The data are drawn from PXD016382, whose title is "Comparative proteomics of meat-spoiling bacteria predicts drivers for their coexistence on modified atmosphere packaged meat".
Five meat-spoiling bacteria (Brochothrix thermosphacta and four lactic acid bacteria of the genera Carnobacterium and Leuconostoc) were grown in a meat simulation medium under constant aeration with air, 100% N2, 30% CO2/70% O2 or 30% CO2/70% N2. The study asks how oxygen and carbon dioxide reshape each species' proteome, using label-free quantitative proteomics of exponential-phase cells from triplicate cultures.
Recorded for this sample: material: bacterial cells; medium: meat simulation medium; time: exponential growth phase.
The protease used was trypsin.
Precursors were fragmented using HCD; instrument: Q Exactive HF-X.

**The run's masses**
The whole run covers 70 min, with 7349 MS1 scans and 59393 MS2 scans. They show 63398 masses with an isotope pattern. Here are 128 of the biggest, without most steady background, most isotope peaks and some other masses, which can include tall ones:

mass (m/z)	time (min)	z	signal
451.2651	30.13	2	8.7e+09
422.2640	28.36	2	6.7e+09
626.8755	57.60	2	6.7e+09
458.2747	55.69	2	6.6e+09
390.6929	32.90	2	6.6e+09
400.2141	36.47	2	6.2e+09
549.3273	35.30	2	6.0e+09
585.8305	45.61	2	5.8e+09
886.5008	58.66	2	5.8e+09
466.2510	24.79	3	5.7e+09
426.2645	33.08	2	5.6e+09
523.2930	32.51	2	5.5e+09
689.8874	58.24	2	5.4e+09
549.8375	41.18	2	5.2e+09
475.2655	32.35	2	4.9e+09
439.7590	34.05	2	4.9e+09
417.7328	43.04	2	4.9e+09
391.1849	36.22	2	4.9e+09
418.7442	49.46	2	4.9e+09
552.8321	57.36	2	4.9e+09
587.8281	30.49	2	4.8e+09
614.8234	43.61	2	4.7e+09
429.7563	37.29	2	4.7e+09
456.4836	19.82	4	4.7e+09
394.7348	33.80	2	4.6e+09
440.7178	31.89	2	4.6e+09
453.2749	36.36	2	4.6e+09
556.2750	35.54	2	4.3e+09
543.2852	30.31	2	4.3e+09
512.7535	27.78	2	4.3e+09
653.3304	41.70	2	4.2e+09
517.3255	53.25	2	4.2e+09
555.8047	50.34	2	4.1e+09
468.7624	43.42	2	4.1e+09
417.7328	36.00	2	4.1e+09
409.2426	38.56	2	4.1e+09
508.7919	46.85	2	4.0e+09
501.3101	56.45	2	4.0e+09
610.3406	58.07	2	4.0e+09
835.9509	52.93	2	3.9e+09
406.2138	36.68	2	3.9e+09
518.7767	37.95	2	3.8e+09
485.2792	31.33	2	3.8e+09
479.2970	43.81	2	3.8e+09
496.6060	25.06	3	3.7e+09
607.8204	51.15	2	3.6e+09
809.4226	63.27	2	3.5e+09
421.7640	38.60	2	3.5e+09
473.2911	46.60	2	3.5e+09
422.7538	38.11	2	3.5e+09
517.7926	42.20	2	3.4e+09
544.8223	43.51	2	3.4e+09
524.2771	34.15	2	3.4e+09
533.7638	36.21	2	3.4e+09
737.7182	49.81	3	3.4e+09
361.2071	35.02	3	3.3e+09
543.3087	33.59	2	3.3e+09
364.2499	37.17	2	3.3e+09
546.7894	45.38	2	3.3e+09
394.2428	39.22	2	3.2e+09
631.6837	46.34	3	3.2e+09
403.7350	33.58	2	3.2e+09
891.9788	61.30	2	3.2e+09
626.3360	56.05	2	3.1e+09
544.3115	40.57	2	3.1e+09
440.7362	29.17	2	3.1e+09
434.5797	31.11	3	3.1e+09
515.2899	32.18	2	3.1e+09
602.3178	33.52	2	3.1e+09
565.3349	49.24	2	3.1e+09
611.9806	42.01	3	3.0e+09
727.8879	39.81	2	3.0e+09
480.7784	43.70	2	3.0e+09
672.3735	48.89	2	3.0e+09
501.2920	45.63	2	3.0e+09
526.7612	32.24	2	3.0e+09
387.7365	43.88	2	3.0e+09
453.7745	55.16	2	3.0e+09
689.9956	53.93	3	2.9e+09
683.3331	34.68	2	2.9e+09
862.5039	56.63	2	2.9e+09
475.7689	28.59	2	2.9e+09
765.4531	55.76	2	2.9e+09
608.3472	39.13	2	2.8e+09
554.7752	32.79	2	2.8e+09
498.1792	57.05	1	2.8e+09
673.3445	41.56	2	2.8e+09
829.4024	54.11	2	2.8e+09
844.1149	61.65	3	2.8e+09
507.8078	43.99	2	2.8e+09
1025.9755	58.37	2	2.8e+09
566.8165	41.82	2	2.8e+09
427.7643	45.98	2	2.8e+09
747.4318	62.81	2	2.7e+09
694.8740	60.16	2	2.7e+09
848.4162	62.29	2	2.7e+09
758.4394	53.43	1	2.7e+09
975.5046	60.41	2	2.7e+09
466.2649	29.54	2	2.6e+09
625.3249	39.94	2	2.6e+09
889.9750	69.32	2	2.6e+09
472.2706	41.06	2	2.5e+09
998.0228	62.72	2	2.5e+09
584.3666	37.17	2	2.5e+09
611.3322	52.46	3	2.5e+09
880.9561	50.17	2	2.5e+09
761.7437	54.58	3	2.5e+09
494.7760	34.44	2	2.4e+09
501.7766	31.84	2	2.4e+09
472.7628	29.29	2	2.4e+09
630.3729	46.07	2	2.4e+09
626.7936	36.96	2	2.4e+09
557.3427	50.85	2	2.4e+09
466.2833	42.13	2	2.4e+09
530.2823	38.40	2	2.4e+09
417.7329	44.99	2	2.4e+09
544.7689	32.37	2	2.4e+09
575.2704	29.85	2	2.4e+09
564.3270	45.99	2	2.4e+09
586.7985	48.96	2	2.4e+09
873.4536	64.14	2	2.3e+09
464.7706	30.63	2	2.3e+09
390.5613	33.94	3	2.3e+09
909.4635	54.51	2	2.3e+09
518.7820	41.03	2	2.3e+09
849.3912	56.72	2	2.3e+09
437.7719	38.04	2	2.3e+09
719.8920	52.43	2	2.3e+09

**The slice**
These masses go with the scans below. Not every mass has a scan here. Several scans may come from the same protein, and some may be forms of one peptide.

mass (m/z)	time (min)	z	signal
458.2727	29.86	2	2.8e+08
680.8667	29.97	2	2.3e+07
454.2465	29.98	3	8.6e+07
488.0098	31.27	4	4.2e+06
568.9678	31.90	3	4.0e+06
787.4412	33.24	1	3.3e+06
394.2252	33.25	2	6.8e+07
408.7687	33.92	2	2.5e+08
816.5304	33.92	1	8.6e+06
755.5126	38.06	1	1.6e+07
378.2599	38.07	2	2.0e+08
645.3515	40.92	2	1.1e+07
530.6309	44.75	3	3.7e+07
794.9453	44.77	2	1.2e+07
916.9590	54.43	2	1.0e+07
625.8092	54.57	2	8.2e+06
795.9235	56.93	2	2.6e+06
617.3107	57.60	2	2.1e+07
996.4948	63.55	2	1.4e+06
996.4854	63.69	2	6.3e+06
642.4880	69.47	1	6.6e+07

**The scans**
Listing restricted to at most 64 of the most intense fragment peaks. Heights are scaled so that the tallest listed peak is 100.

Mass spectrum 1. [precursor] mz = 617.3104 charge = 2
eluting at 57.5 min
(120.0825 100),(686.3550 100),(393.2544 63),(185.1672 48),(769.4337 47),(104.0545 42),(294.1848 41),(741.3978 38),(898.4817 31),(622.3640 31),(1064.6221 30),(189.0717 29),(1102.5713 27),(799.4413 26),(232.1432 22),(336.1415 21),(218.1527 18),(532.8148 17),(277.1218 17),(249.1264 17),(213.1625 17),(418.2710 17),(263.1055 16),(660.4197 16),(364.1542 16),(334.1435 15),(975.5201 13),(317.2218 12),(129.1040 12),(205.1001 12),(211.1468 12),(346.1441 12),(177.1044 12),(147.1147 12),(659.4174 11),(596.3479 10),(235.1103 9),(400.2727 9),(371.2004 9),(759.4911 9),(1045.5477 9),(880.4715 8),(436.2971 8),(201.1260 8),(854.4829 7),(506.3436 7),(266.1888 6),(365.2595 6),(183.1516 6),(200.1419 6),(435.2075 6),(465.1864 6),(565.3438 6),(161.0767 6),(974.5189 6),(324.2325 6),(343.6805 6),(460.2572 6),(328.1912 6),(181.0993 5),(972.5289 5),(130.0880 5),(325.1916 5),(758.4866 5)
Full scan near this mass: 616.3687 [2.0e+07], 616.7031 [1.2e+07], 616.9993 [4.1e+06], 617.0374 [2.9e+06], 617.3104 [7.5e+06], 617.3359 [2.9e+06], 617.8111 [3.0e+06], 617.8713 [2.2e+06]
Candidates:
#1 MGFEFGFTVAK (confidence 99%)
Assigned peaks:
104.0545 → imm. M
120.0825 → imm. F
129.1040 → y1-H2O
130.0880 → y1-NH3
147.1147 → y1
161.0767 → a2
189.0717 → b2
200.1419 → y2-H2O
201.1260 → y2-NH3
218.1527 → y2
317.2218 → y3
334.1435 → GFE internal
336.1415 → b3
418.2710 → y4
465.1864 → b4
565.3438 → y5
622.3640 → y6
769.4337 → y7
880.4715 → y8-H2O
898.4817 → y8
1045.5477 → y9
1102.5713 → y10

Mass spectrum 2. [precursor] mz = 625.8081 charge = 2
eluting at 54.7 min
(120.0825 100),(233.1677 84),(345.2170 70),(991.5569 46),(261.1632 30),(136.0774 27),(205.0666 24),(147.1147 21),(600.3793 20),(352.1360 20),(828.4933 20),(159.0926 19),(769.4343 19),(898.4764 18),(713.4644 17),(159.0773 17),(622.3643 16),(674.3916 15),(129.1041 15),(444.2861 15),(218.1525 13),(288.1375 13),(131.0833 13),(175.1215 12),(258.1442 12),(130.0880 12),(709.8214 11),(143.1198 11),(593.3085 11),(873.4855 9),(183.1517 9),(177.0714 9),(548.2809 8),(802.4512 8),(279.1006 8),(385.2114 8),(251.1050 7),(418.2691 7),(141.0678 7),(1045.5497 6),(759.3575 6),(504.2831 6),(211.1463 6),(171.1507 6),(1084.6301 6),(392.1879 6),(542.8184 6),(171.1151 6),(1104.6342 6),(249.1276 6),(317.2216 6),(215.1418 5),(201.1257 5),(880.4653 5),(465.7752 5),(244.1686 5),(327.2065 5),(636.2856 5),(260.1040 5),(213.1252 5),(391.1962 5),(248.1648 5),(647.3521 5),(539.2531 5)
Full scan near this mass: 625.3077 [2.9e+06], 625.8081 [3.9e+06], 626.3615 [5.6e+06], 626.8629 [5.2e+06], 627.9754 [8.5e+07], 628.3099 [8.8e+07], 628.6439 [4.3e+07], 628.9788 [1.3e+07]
Candidates:
#1 M(ox)GFEFGFTVAK with an M+1 precursor (confidence 99%)
Assigned peaks:
120.0825 → imm. F
129.1041 → y1-H2O
130.0880 → y1-NH3
141.0678 → b2-CH4SO
147.1147 → y1
177.0714 → a2
201.1257 → y2-NH3
205.0666 → b2
218.1525 → y2
288.1375 → b3-CH4SO
317.2216 → y3
352.1360 → b3
418.2691 → y4
593.3085 → precursor-CH4SO^2
622.3643 → y6
769.4343 → y7
880.4653 → y8-H2O
898.4764 → y8
1045.5497 → y9

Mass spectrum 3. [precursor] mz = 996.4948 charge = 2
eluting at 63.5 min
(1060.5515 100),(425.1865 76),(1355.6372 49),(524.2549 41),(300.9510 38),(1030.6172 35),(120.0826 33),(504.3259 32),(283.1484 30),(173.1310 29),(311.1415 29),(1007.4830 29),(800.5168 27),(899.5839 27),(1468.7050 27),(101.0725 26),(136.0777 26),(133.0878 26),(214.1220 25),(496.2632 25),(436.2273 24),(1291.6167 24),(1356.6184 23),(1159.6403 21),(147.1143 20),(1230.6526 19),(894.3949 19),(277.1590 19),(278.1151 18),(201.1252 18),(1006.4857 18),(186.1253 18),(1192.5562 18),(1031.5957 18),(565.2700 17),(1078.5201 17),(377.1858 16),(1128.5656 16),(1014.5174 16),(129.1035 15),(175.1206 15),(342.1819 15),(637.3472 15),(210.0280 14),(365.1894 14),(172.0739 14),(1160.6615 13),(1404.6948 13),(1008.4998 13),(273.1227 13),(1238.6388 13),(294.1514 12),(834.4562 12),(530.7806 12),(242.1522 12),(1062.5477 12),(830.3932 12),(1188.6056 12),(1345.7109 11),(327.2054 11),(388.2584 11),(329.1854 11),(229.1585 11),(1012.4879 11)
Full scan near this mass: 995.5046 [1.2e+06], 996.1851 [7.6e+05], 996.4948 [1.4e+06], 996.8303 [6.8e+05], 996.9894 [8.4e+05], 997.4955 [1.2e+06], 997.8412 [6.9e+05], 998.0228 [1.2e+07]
Candidates:
#1 FYNVIYNAIDDVEAAM(ox)K (confidence 90%)
Assigned peaks:
120.0826 → imm. F
129.1035 → y1-H2O
136.0777 → imm. Y
147.1143 → y1
283.1484 → a2
294.1514 → y2
311.1415 → b2
327.2054 → NVI internal
365.1894 → y3
377.1858 → YNV internal
425.1865 → b3
436.2273 → y4
496.2632 → a4
524.2549 → b4
565.2700 → y5
637.3472 → b5
830.3932 → y8-CH4SO
894.3949 → y8
1007.4830 → y9
1014.5174 → y10-CH4SO
1078.5201 → y10
1128.5656 → y11-CH4SO
1192.5562 → y11
1355.6372 → y12
1468.7050 → y13

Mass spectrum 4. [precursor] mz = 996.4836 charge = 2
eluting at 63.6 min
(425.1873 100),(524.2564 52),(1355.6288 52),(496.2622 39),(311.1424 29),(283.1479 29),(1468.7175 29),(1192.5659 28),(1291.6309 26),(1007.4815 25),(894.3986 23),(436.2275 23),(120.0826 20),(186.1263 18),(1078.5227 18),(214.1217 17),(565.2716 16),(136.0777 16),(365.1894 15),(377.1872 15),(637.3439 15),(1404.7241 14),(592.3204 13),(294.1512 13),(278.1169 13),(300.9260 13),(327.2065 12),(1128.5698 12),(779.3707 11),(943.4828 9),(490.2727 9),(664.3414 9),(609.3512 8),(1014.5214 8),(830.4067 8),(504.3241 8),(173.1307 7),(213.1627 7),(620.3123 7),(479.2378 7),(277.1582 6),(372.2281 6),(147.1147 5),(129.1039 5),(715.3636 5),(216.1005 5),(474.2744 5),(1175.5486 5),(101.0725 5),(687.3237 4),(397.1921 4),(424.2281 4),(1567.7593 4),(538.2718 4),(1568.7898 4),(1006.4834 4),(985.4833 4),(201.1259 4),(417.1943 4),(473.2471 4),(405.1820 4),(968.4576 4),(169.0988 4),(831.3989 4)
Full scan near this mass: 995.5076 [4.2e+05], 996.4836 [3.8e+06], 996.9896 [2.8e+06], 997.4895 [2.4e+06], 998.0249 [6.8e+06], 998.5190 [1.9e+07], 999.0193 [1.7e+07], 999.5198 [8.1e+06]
Same precursor as scan 3 and at about the same time. The peaks in common include scan 3's y4, y5, y8, y9, y10, y11, y12 and y13.
Candidates:
#1 FYNVIYNAIDDVEAAM(ox)K (confidence 99%)
Assigned peaks:
120.0826 → imm. F
129.1039 → y1-H2O
136.0777 → imm. Y
147.1147 → y1
186.1263 → NV-CO internal
213.1627 → VI internal
214.1217 → NV internal
277.1582 → IY internal
278.1169 → YN internal
283.1479 → a2
294.1512 → y2
311.1424 → b2
327.2065 → NVI internal
365.1894 → y3
372.2281 → y4-CH4SO
377.1872 → YNV internal
397.1921 → a3
425.1873 → b3
436.2275 → y4
490.2727 → YNVI internal
496.2622 → a4
524.2564 → b4
565.2716 → y5
609.3512 → a5
620.3123 → b5-NH3
637.3439 → b5
664.3414 → y6
779.3707 → y7
894.3986 → y8
943.4828 → y9-CH4SO
968.4576 → b8-NH3
985.4833 → b8
1007.4815 → y9
1014.5214 → y10-CH4SO
1078.5227 → y10
1128.5698 → y11-CH4SO
1175.5486 → y11-NH3
1192.5659 → y11
1291.6309 → y12-CH4SO
1355.6288 → y12
1404.7241 → y13-CH4SO
1468.7175 → y13

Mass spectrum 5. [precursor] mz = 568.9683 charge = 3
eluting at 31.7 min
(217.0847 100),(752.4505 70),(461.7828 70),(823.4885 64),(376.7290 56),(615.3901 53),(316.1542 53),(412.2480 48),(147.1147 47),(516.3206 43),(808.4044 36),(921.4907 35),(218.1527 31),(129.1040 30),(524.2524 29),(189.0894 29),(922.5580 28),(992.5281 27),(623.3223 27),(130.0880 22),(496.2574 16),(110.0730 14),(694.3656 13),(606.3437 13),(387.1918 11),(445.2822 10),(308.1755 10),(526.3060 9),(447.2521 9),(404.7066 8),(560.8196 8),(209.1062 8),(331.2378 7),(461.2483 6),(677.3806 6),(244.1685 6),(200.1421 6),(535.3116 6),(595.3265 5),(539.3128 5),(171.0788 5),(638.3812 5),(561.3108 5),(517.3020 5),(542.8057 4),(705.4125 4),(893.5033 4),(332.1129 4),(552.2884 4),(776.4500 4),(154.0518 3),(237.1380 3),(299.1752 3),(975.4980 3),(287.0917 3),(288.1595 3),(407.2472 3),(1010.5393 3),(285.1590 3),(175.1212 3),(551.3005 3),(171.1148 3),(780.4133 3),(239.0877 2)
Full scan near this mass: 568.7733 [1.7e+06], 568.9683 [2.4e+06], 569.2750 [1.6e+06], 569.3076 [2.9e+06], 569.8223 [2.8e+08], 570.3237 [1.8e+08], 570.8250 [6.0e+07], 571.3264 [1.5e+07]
Candidates: none found

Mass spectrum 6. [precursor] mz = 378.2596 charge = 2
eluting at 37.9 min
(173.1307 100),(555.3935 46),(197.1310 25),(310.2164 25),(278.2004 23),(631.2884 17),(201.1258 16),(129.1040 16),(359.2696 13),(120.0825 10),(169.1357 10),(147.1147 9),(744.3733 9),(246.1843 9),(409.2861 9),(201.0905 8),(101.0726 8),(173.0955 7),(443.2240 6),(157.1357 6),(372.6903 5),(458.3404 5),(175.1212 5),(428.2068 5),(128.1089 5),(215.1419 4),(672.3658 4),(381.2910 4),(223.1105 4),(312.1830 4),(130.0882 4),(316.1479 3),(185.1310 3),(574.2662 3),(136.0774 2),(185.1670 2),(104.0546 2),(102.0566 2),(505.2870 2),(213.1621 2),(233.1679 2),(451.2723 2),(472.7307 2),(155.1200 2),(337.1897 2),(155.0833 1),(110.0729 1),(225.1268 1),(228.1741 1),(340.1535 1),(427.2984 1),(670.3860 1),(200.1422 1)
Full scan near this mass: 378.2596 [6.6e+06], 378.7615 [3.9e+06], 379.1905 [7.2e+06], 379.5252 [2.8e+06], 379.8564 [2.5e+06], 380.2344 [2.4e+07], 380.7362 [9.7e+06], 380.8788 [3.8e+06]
Candidates:
#1 TVPVIVK (confidence 99%)
Assigned peaks:
129.1040 → y1-H2O
130.0882 → y1-NH3
147.1147 → y1
169.1357 → VP-CO internal
173.1307 → a2
185.1670 → VI-CO internal
197.1310 → VP internal
201.1258 → b2
213.1621 → VI internal
228.1741 → y2-H2O
246.1843 → y2
278.2004 → y5^2
310.2164 → PVI internal
359.2696 → y3
409.2861 → VPVI internal
458.3404 → y4
555.3935 → y5

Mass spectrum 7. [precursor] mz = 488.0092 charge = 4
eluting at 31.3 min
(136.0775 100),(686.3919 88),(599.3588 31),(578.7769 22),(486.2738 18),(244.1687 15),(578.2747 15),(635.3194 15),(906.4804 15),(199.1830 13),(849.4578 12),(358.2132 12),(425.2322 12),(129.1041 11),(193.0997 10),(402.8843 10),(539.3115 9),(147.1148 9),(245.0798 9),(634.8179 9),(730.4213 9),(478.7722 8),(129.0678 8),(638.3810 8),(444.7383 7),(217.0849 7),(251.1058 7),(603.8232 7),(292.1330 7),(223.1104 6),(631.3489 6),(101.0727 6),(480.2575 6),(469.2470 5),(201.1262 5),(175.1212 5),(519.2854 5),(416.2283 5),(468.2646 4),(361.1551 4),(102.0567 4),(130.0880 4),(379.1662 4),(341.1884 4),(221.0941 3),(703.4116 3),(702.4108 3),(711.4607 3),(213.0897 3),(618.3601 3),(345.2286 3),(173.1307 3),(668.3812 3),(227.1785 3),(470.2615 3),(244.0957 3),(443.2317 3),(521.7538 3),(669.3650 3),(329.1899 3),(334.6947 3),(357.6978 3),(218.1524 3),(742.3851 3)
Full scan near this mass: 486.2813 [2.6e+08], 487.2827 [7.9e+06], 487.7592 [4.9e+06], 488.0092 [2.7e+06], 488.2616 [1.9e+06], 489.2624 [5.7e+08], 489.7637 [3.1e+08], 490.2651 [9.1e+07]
Candidates:
#1 DKKPDSAPENEVVGHGLR with an M+1 precursor (confidence 65%)
#2 other (confidence 35%)
Assigned peaks:
102.0567 → imm. E
175.1212 → y1
345.2286 → y3
402.8843 → y11^3
539.3115 → y5
603.8232 → y11^2
638.3810 → y6
742.3851 → b7

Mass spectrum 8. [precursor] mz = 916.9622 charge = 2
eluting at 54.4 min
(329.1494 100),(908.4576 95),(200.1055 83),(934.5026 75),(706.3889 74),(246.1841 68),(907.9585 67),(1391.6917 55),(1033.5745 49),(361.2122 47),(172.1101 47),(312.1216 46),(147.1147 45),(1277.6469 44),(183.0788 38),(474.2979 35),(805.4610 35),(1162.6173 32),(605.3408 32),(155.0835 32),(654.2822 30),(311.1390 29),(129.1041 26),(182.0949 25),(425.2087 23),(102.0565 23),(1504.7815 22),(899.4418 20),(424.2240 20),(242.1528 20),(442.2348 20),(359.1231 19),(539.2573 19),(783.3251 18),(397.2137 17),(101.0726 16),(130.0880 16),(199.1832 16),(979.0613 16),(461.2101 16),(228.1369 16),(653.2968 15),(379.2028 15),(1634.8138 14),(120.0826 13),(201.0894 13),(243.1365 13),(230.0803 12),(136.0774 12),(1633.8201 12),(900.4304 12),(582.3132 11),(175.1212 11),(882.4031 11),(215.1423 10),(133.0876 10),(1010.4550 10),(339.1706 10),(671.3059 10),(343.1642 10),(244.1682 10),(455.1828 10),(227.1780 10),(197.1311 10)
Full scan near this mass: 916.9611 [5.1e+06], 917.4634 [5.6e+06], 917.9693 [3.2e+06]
Candidates:
#1 QAELNDEVEVTMLDVK (confidence 99%)
Assigned peaks:
101.0726 → a1
102.0565 → imm. E
129.1041 → y1-H2O
130.0880 → y1-NH3
147.1147 → y1
172.1101 → a2
182.0949 → b2-H2O
183.0788 → b2-NH3
200.1055 → b2
201.0894 → AE internal
215.1423 → EL-CO internal
228.1369 → LN internal
230.0803 → ND internal
243.1365 → EL internal
246.1841 → y2
311.1390 → b3-H2O
312.1216 → b3-NH3
329.1494 → b3
343.1642 → LND internal
359.1231 → NDE internal
361.2122 → y3
424.2240 → b4-H2O
425.2087 → b4-NH3
442.2348 → b4
461.2101 → EVTM internal
474.2979 → y4
539.2573 → b5-NH3
605.3408 → y5
653.2968 → b6-H2O
654.2822 → b6-NH3
671.3059 → b6
706.3889 → y6
783.3251 → b7-NH3
805.4610 → y7
882.4031 → b8-NH3
907.9585 → precursor-H2O^2
908.4576 → precursor-NH3^2
934.5026 → y8
1010.4550 → b9-H2O
1033.5745 → y9
1162.6173 → y10
1277.6469 → y11
1391.6917 → y12
1504.7815 → y13
1633.8201 → y14
1634.8138 → y14+i

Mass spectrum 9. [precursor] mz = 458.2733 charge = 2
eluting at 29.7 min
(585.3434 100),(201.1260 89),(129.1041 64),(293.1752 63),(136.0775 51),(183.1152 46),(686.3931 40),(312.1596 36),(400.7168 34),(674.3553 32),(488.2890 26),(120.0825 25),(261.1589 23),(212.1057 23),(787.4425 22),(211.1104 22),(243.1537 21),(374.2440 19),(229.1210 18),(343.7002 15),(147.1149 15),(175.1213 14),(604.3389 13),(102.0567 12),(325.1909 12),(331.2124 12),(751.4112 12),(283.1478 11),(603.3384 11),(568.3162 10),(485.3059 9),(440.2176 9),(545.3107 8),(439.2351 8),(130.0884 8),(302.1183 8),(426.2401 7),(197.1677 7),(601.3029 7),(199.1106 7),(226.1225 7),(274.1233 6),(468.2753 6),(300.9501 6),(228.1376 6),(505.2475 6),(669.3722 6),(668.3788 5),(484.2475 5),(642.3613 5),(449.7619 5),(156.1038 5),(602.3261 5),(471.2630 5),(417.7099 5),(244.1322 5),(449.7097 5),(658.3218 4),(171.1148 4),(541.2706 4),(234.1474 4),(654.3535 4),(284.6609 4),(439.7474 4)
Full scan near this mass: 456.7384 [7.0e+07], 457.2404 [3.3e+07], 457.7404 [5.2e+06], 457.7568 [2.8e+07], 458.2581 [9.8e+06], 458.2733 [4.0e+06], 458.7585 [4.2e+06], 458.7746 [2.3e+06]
Candidates:
#1 KIEVDGVR (confidence 90%)
Assigned peaks:
102.0567 → imm. E
175.1213 → y1
331.2124 → y3
449.7619 → precursor-NH3^2
545.3107 → y5
674.3553 → y6
787.4425 → y7

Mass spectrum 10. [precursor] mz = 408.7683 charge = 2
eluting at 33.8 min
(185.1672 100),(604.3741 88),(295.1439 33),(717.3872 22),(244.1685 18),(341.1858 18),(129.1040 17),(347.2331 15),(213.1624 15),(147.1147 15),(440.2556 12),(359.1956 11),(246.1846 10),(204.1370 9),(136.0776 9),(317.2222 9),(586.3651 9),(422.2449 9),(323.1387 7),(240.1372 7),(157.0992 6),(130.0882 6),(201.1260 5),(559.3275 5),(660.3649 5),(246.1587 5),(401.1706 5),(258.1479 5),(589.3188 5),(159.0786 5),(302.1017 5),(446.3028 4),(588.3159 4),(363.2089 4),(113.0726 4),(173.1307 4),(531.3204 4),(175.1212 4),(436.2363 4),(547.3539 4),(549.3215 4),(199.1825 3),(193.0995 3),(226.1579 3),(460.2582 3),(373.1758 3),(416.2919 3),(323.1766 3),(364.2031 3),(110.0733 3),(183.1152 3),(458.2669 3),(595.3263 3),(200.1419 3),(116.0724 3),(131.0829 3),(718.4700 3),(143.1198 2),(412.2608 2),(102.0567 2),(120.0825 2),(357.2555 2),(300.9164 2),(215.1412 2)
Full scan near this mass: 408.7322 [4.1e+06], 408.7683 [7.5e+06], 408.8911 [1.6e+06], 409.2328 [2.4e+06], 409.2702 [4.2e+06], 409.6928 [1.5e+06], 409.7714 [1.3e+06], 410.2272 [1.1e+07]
Candidates:
#1 VIGTVTVK (confidence 95%)
Assigned peaks:
129.1040 → y1-H2O
130.0882 → y1-NH3
131.0829 → GT-CO internal
147.1147 → y1
159.0786 → GT internal
173.1307 → TV-CO internal
183.1152 → TV-H2O internal
185.1672 → a2
201.1260 → TV internal
213.1624 → b2
215.1412 → y4-NH3^2
240.1372 → GTV-H2O internal
246.1846 → y2
258.1479 → GTV internal
347.2331 → y3
359.1956 → GTVT internal
446.3028 → y4
547.3539 → y5
586.3651 → y6-H2O
604.3741 → y6
Likely also present: VGEDVLGK (2+), giving b2 157.0992, y2 204.1370, y3 317.2222, b4 401.1706, y4 416.2919, y5 531.3204, y6 660.3649, y7 717.3872

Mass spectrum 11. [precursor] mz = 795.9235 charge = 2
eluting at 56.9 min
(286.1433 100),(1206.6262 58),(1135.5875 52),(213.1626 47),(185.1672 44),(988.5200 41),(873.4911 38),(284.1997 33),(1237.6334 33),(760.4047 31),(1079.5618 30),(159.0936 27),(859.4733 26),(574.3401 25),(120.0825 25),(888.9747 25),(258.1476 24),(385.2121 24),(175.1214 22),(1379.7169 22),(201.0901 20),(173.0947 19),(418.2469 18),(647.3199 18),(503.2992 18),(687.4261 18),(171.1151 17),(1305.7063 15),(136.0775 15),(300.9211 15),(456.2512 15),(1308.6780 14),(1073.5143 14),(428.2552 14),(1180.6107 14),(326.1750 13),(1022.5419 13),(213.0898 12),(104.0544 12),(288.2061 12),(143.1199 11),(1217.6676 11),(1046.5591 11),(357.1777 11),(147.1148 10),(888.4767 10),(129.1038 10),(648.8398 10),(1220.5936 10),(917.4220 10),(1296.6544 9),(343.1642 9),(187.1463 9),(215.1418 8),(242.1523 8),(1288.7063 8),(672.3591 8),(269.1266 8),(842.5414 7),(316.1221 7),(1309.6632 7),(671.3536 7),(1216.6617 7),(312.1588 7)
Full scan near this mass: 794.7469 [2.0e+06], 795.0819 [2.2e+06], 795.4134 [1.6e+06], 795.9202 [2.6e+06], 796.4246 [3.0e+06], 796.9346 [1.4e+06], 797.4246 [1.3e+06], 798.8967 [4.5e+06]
Candidates:
#1 DGIVAFDGEIASLQR (confidence 99%)
Assigned peaks:
120.0825 → imm. F
175.1214 → y1
258.1476 → a3
286.1433 → b3
385.2121 → b4
428.2552 → a5
456.2512 → b5
503.2992 → y4
574.3401 → y5
687.4261 → y6
873.4911 → y8
988.5200 → y9
1135.5875 → y10
1206.6262 → y11
1305.7063 → y12
Likely also present: IVAAGTGYVLNDGSVR (2+), giving b2 213.1626, b3 284.1997, y4 418.2469, y6 647.3199, y7 760.4047, y8 859.4733, y9 1022.5419, y10 1079.5618, y11 1180.6107, y12 1237.6334, y13 1308.6780, y14 1379.7169

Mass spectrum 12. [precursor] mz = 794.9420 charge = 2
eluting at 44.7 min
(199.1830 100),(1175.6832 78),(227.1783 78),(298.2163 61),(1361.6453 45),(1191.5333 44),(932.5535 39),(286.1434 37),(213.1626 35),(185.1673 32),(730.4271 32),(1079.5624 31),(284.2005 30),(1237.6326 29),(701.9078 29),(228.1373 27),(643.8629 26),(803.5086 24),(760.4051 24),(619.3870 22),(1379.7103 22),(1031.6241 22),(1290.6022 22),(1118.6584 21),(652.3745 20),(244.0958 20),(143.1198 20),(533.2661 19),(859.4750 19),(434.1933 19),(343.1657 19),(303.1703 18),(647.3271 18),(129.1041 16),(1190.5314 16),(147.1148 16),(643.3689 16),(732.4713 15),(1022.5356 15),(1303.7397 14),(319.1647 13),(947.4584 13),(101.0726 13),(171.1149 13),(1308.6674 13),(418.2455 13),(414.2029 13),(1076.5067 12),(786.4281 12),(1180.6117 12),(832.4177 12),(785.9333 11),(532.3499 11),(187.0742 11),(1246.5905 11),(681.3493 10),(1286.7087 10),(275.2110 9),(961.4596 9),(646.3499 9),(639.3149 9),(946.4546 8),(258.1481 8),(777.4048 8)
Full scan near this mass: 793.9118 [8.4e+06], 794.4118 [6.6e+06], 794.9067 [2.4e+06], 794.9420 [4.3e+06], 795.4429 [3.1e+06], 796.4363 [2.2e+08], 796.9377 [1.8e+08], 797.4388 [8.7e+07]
Candidates:
#1 ADVQGSVEALSGSLKK (confidence 99%)
Assigned peaks:
101.0726 → imm. Q
129.1041 → y1-H2O
147.1148 → y1
187.0742 → b2
258.1481 → a3
275.2110 → y2
286.1434 → b3
343.1657 → DVQ internal
414.2029 → b4
532.3499 → y5
619.3870 → y6
639.3149 → b7-H2O
643.3689 → y13-H2O^2
643.8629 → y13-NH3^2
652.3745 → y13^2
701.9078 → y14^2
732.4713 → y7
785.9333 → precursor-H2O^2
786.4281 → precursor-NH3^2
803.5086 → y8
932.5535 → y9
1031.6241 → y10
1118.6584 → y11
1175.6832 → y12
1286.7087 → y13-NH3
1303.7397 → y13
Likely also present: LIAVDENGEIVDGDK (2+), giving b2 227.1783, b3 298.2163, y3 319.1647, y4 434.1933, y5 533.2661, y6 646.3499, y8 832.4177, y9 946.4546, y11 1190.5314

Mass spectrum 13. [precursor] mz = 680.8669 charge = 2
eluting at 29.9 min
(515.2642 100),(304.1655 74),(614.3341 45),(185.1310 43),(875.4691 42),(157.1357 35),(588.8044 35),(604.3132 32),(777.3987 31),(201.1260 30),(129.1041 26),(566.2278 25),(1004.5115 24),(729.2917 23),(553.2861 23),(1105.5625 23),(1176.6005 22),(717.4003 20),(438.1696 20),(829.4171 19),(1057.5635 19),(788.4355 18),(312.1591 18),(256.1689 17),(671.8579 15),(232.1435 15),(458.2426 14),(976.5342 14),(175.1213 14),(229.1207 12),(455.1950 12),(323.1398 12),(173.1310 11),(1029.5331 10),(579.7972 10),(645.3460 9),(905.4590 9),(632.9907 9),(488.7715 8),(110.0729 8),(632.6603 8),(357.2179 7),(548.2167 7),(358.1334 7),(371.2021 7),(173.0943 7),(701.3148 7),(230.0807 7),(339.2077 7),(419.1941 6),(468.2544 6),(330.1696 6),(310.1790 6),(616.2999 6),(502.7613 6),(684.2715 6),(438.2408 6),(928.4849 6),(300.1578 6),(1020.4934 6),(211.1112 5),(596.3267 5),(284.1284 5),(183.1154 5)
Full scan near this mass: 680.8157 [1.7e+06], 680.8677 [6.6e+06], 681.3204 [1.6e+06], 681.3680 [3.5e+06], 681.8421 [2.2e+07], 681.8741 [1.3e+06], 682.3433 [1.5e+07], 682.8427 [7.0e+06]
Candidates:
#1 ALATESAIGKDER (confidence 99%)
Assigned peaks:
157.1357 → a2
173.0943 → AT internal
175.1213 → y1
185.1310 → b2
256.1689 → b3
304.1655 → y2
339.2077 → b4-H2O
357.2179 → b4
419.1941 → y3
438.2408 → y8^2
468.2544 → b5-H2O
502.7613 → y9^2
553.2861 → y10^2
579.7972 → y11-H2O^2
588.8044 → y11^2
604.3132 → y5
645.3460 → y12^2
671.8579 → precursor-H2O^2
717.4003 → y6
788.4355 → y7
875.4691 → y8
1004.5115 → y9
1057.5635 → b11
1105.5625 → y10
1176.6005 → y11
Likely also present: EPNDQYVGPEGR (2+), giving y2 232.1435, y4 458.2426, y5 515.2642, y6 614.3341, y7 777.3987, y8 905.4590, y9 1020.4934

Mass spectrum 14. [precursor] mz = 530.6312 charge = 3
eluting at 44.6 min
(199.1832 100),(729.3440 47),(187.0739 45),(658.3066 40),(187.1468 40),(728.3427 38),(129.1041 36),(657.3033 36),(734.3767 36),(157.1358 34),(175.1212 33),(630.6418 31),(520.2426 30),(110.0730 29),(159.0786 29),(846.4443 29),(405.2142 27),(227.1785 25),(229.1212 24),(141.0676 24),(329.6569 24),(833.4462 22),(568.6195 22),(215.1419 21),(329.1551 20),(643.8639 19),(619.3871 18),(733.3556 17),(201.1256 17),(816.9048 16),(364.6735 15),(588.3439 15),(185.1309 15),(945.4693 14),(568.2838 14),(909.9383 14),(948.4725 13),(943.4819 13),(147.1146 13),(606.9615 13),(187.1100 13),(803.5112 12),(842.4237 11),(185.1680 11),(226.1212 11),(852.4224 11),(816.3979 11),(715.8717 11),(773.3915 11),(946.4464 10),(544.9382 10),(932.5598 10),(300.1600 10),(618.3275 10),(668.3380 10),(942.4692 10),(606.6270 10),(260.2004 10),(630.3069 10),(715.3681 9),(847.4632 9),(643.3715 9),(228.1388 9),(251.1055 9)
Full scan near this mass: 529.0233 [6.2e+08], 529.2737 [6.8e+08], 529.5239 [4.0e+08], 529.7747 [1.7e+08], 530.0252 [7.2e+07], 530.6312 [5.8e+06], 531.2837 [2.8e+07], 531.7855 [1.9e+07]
Candidates:
#1 ADVQGSVEALSGSLKK with an M+1 precursor (confidence 85%)
#2 other (confidence 15%)
Assigned peaks:
129.1041 → y1-H2O
147.1146 → y1
159.0786 → a2
187.0739 → b2
588.3439 → y12^2
619.3871 → y6
643.3715 → y13-H2O^2
643.8639 → y13-NH3^2
803.5112 → y8
932.5598 → y9

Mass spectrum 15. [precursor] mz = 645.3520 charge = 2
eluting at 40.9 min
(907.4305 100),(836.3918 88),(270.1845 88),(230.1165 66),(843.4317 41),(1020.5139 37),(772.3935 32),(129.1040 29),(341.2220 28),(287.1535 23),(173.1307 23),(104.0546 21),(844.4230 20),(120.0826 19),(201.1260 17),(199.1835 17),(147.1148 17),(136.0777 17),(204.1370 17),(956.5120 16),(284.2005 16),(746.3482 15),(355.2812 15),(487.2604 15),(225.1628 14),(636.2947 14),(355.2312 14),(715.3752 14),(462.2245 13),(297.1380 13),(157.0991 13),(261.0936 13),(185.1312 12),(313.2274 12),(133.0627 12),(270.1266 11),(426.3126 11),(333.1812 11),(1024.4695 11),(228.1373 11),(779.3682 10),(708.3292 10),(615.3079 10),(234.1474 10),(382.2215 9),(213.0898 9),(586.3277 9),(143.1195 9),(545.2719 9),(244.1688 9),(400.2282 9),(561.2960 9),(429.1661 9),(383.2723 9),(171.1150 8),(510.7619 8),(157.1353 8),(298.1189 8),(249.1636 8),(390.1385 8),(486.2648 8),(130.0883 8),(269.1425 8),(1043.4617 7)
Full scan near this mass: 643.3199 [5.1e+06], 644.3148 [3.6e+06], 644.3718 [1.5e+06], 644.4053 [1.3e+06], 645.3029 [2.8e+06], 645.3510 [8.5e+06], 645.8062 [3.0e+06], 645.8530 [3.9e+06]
Candidates:
#1 VGIIAGAM(ox)VEEGK (confidence 99%)
Assigned peaks:
104.0546 → imm. M
129.1040 → a2
130.0883 → y1-NH3
143.1195 → GI-CO internal
147.1148 → y1
157.0991 → b2
157.1353 → IA-CO internal
171.1150 → GI internal
185.1312 → IA internal
204.1370 → y2
270.1845 → b3
284.2005 → GII internal
333.1812 → y3
383.2723 → b4
462.2245 → y4
510.7619 → y10^2
561.2960 → y5
708.3292 → y6
715.3752 → y7-CH4SO
772.3935 → y8-CH4SO
779.3682 → y7
836.3918 → y8
843.4317 → y9-CH4SO
907.4305 → y9
956.5120 → y10-CH4SO
1020.5139 → y10

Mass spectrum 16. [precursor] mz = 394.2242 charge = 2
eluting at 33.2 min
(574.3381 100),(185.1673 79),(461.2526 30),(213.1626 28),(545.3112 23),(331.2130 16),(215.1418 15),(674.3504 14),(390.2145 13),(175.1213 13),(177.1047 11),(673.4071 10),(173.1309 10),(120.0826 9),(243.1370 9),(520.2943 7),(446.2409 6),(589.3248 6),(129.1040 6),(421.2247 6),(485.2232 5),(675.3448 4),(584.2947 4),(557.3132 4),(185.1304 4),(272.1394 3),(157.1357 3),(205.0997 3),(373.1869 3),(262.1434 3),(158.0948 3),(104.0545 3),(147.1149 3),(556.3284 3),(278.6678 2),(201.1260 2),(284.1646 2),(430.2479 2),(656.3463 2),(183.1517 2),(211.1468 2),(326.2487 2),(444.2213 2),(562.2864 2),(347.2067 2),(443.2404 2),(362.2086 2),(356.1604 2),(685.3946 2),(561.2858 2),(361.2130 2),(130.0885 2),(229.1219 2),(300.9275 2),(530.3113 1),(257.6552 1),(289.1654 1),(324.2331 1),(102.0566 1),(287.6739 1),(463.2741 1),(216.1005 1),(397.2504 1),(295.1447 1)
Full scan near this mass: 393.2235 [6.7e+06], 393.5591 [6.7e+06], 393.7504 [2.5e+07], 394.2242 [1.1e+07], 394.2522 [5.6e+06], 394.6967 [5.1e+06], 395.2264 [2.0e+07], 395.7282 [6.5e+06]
Relative to scan 9, this peptide measures about 128.10 Da lighter. Recurring here: that scan's y1, y3, y5 and y6.
Candidates:
#1 IEVDGVR (confidence 99%)
Assigned peaks:
102.0566 → imm. E
158.0948 → y1-NH3
175.1213 → y1
215.1418 → a2
243.1370 → b2
331.2130 → y3
446.2409 → y4
545.3112 → y5
656.3463 → y6-H2O
674.3504 → y6
Likely also present: LVLATNR (2+), giving b2 213.1626, y2 289.1654, b3 326.2487, y3 390.2145, y4 461.2526, y5 574.3381, y6 673.4071

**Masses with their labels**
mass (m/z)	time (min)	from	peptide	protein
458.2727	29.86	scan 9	KIEVDGVR	infB
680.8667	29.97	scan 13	ALATESAIGKDER	Uncharacterized protein (A0ABM9V1W5)
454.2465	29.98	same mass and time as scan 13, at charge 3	ALATESAIGKDER	Uncharacterized protein (A0ABM9V1W5)
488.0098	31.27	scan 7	DKKPDSAPENEVVGHGLR with an M+1 precursor (uncertain)	Uncharacterized protein (A0ABM9V1W5), if the peptide is right
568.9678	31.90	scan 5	not assigned	-
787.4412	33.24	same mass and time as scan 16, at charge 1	IEVDGVR	infB
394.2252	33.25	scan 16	IEVDGVR	infB
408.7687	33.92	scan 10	VIGTVTVK	infB
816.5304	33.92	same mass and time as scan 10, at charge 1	VIGTVTVK	infB
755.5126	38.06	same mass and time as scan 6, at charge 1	TVPVIVK	infB
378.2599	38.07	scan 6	TVPVIVK	infB
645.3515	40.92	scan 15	VGIIAGAM(ox)VEEGK	infB
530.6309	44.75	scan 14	ADVQGSVEALSGSLKK with an M+1 precursor	infB
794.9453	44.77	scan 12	ADVQGSVEALSGSLKK	infB
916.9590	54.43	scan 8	QAELNDEVEVTMLDVK	Uncharacterized protein (A0ABM9V1W5)
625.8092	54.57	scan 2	M(ox)GFEFGFTVAK with an M+1 precursor	infB
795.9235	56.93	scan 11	DGIVAFDGEIASLQR	infB
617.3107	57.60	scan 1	MGFEFGFTVAK	infB
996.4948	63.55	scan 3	FYNVIYNAIDDVEAAM(ox)K	infB
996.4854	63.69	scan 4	FYNVIYNAIDDVEAAM(ox)K	infB
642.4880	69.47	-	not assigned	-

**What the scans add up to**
- Scans 1, 2, 3, 4, 6, 9, 10, 11, 12, 14, 15 and 16: 9 peptides of Translation initiation factor IF-2 (infB, A0A9Q3SXT9). These scans cover residues 636-665, 715-731, 742-749, 757-769, 781-795 and 805-815 of its 836 residues.
- Scans 8 and 13: 2 peptides of Uncharacterized protein (C122C_0369, A0ABM9V1W5). These scans cover residues 8-23 and 54-66 of its 111 residues. Scan 7 may belong here too.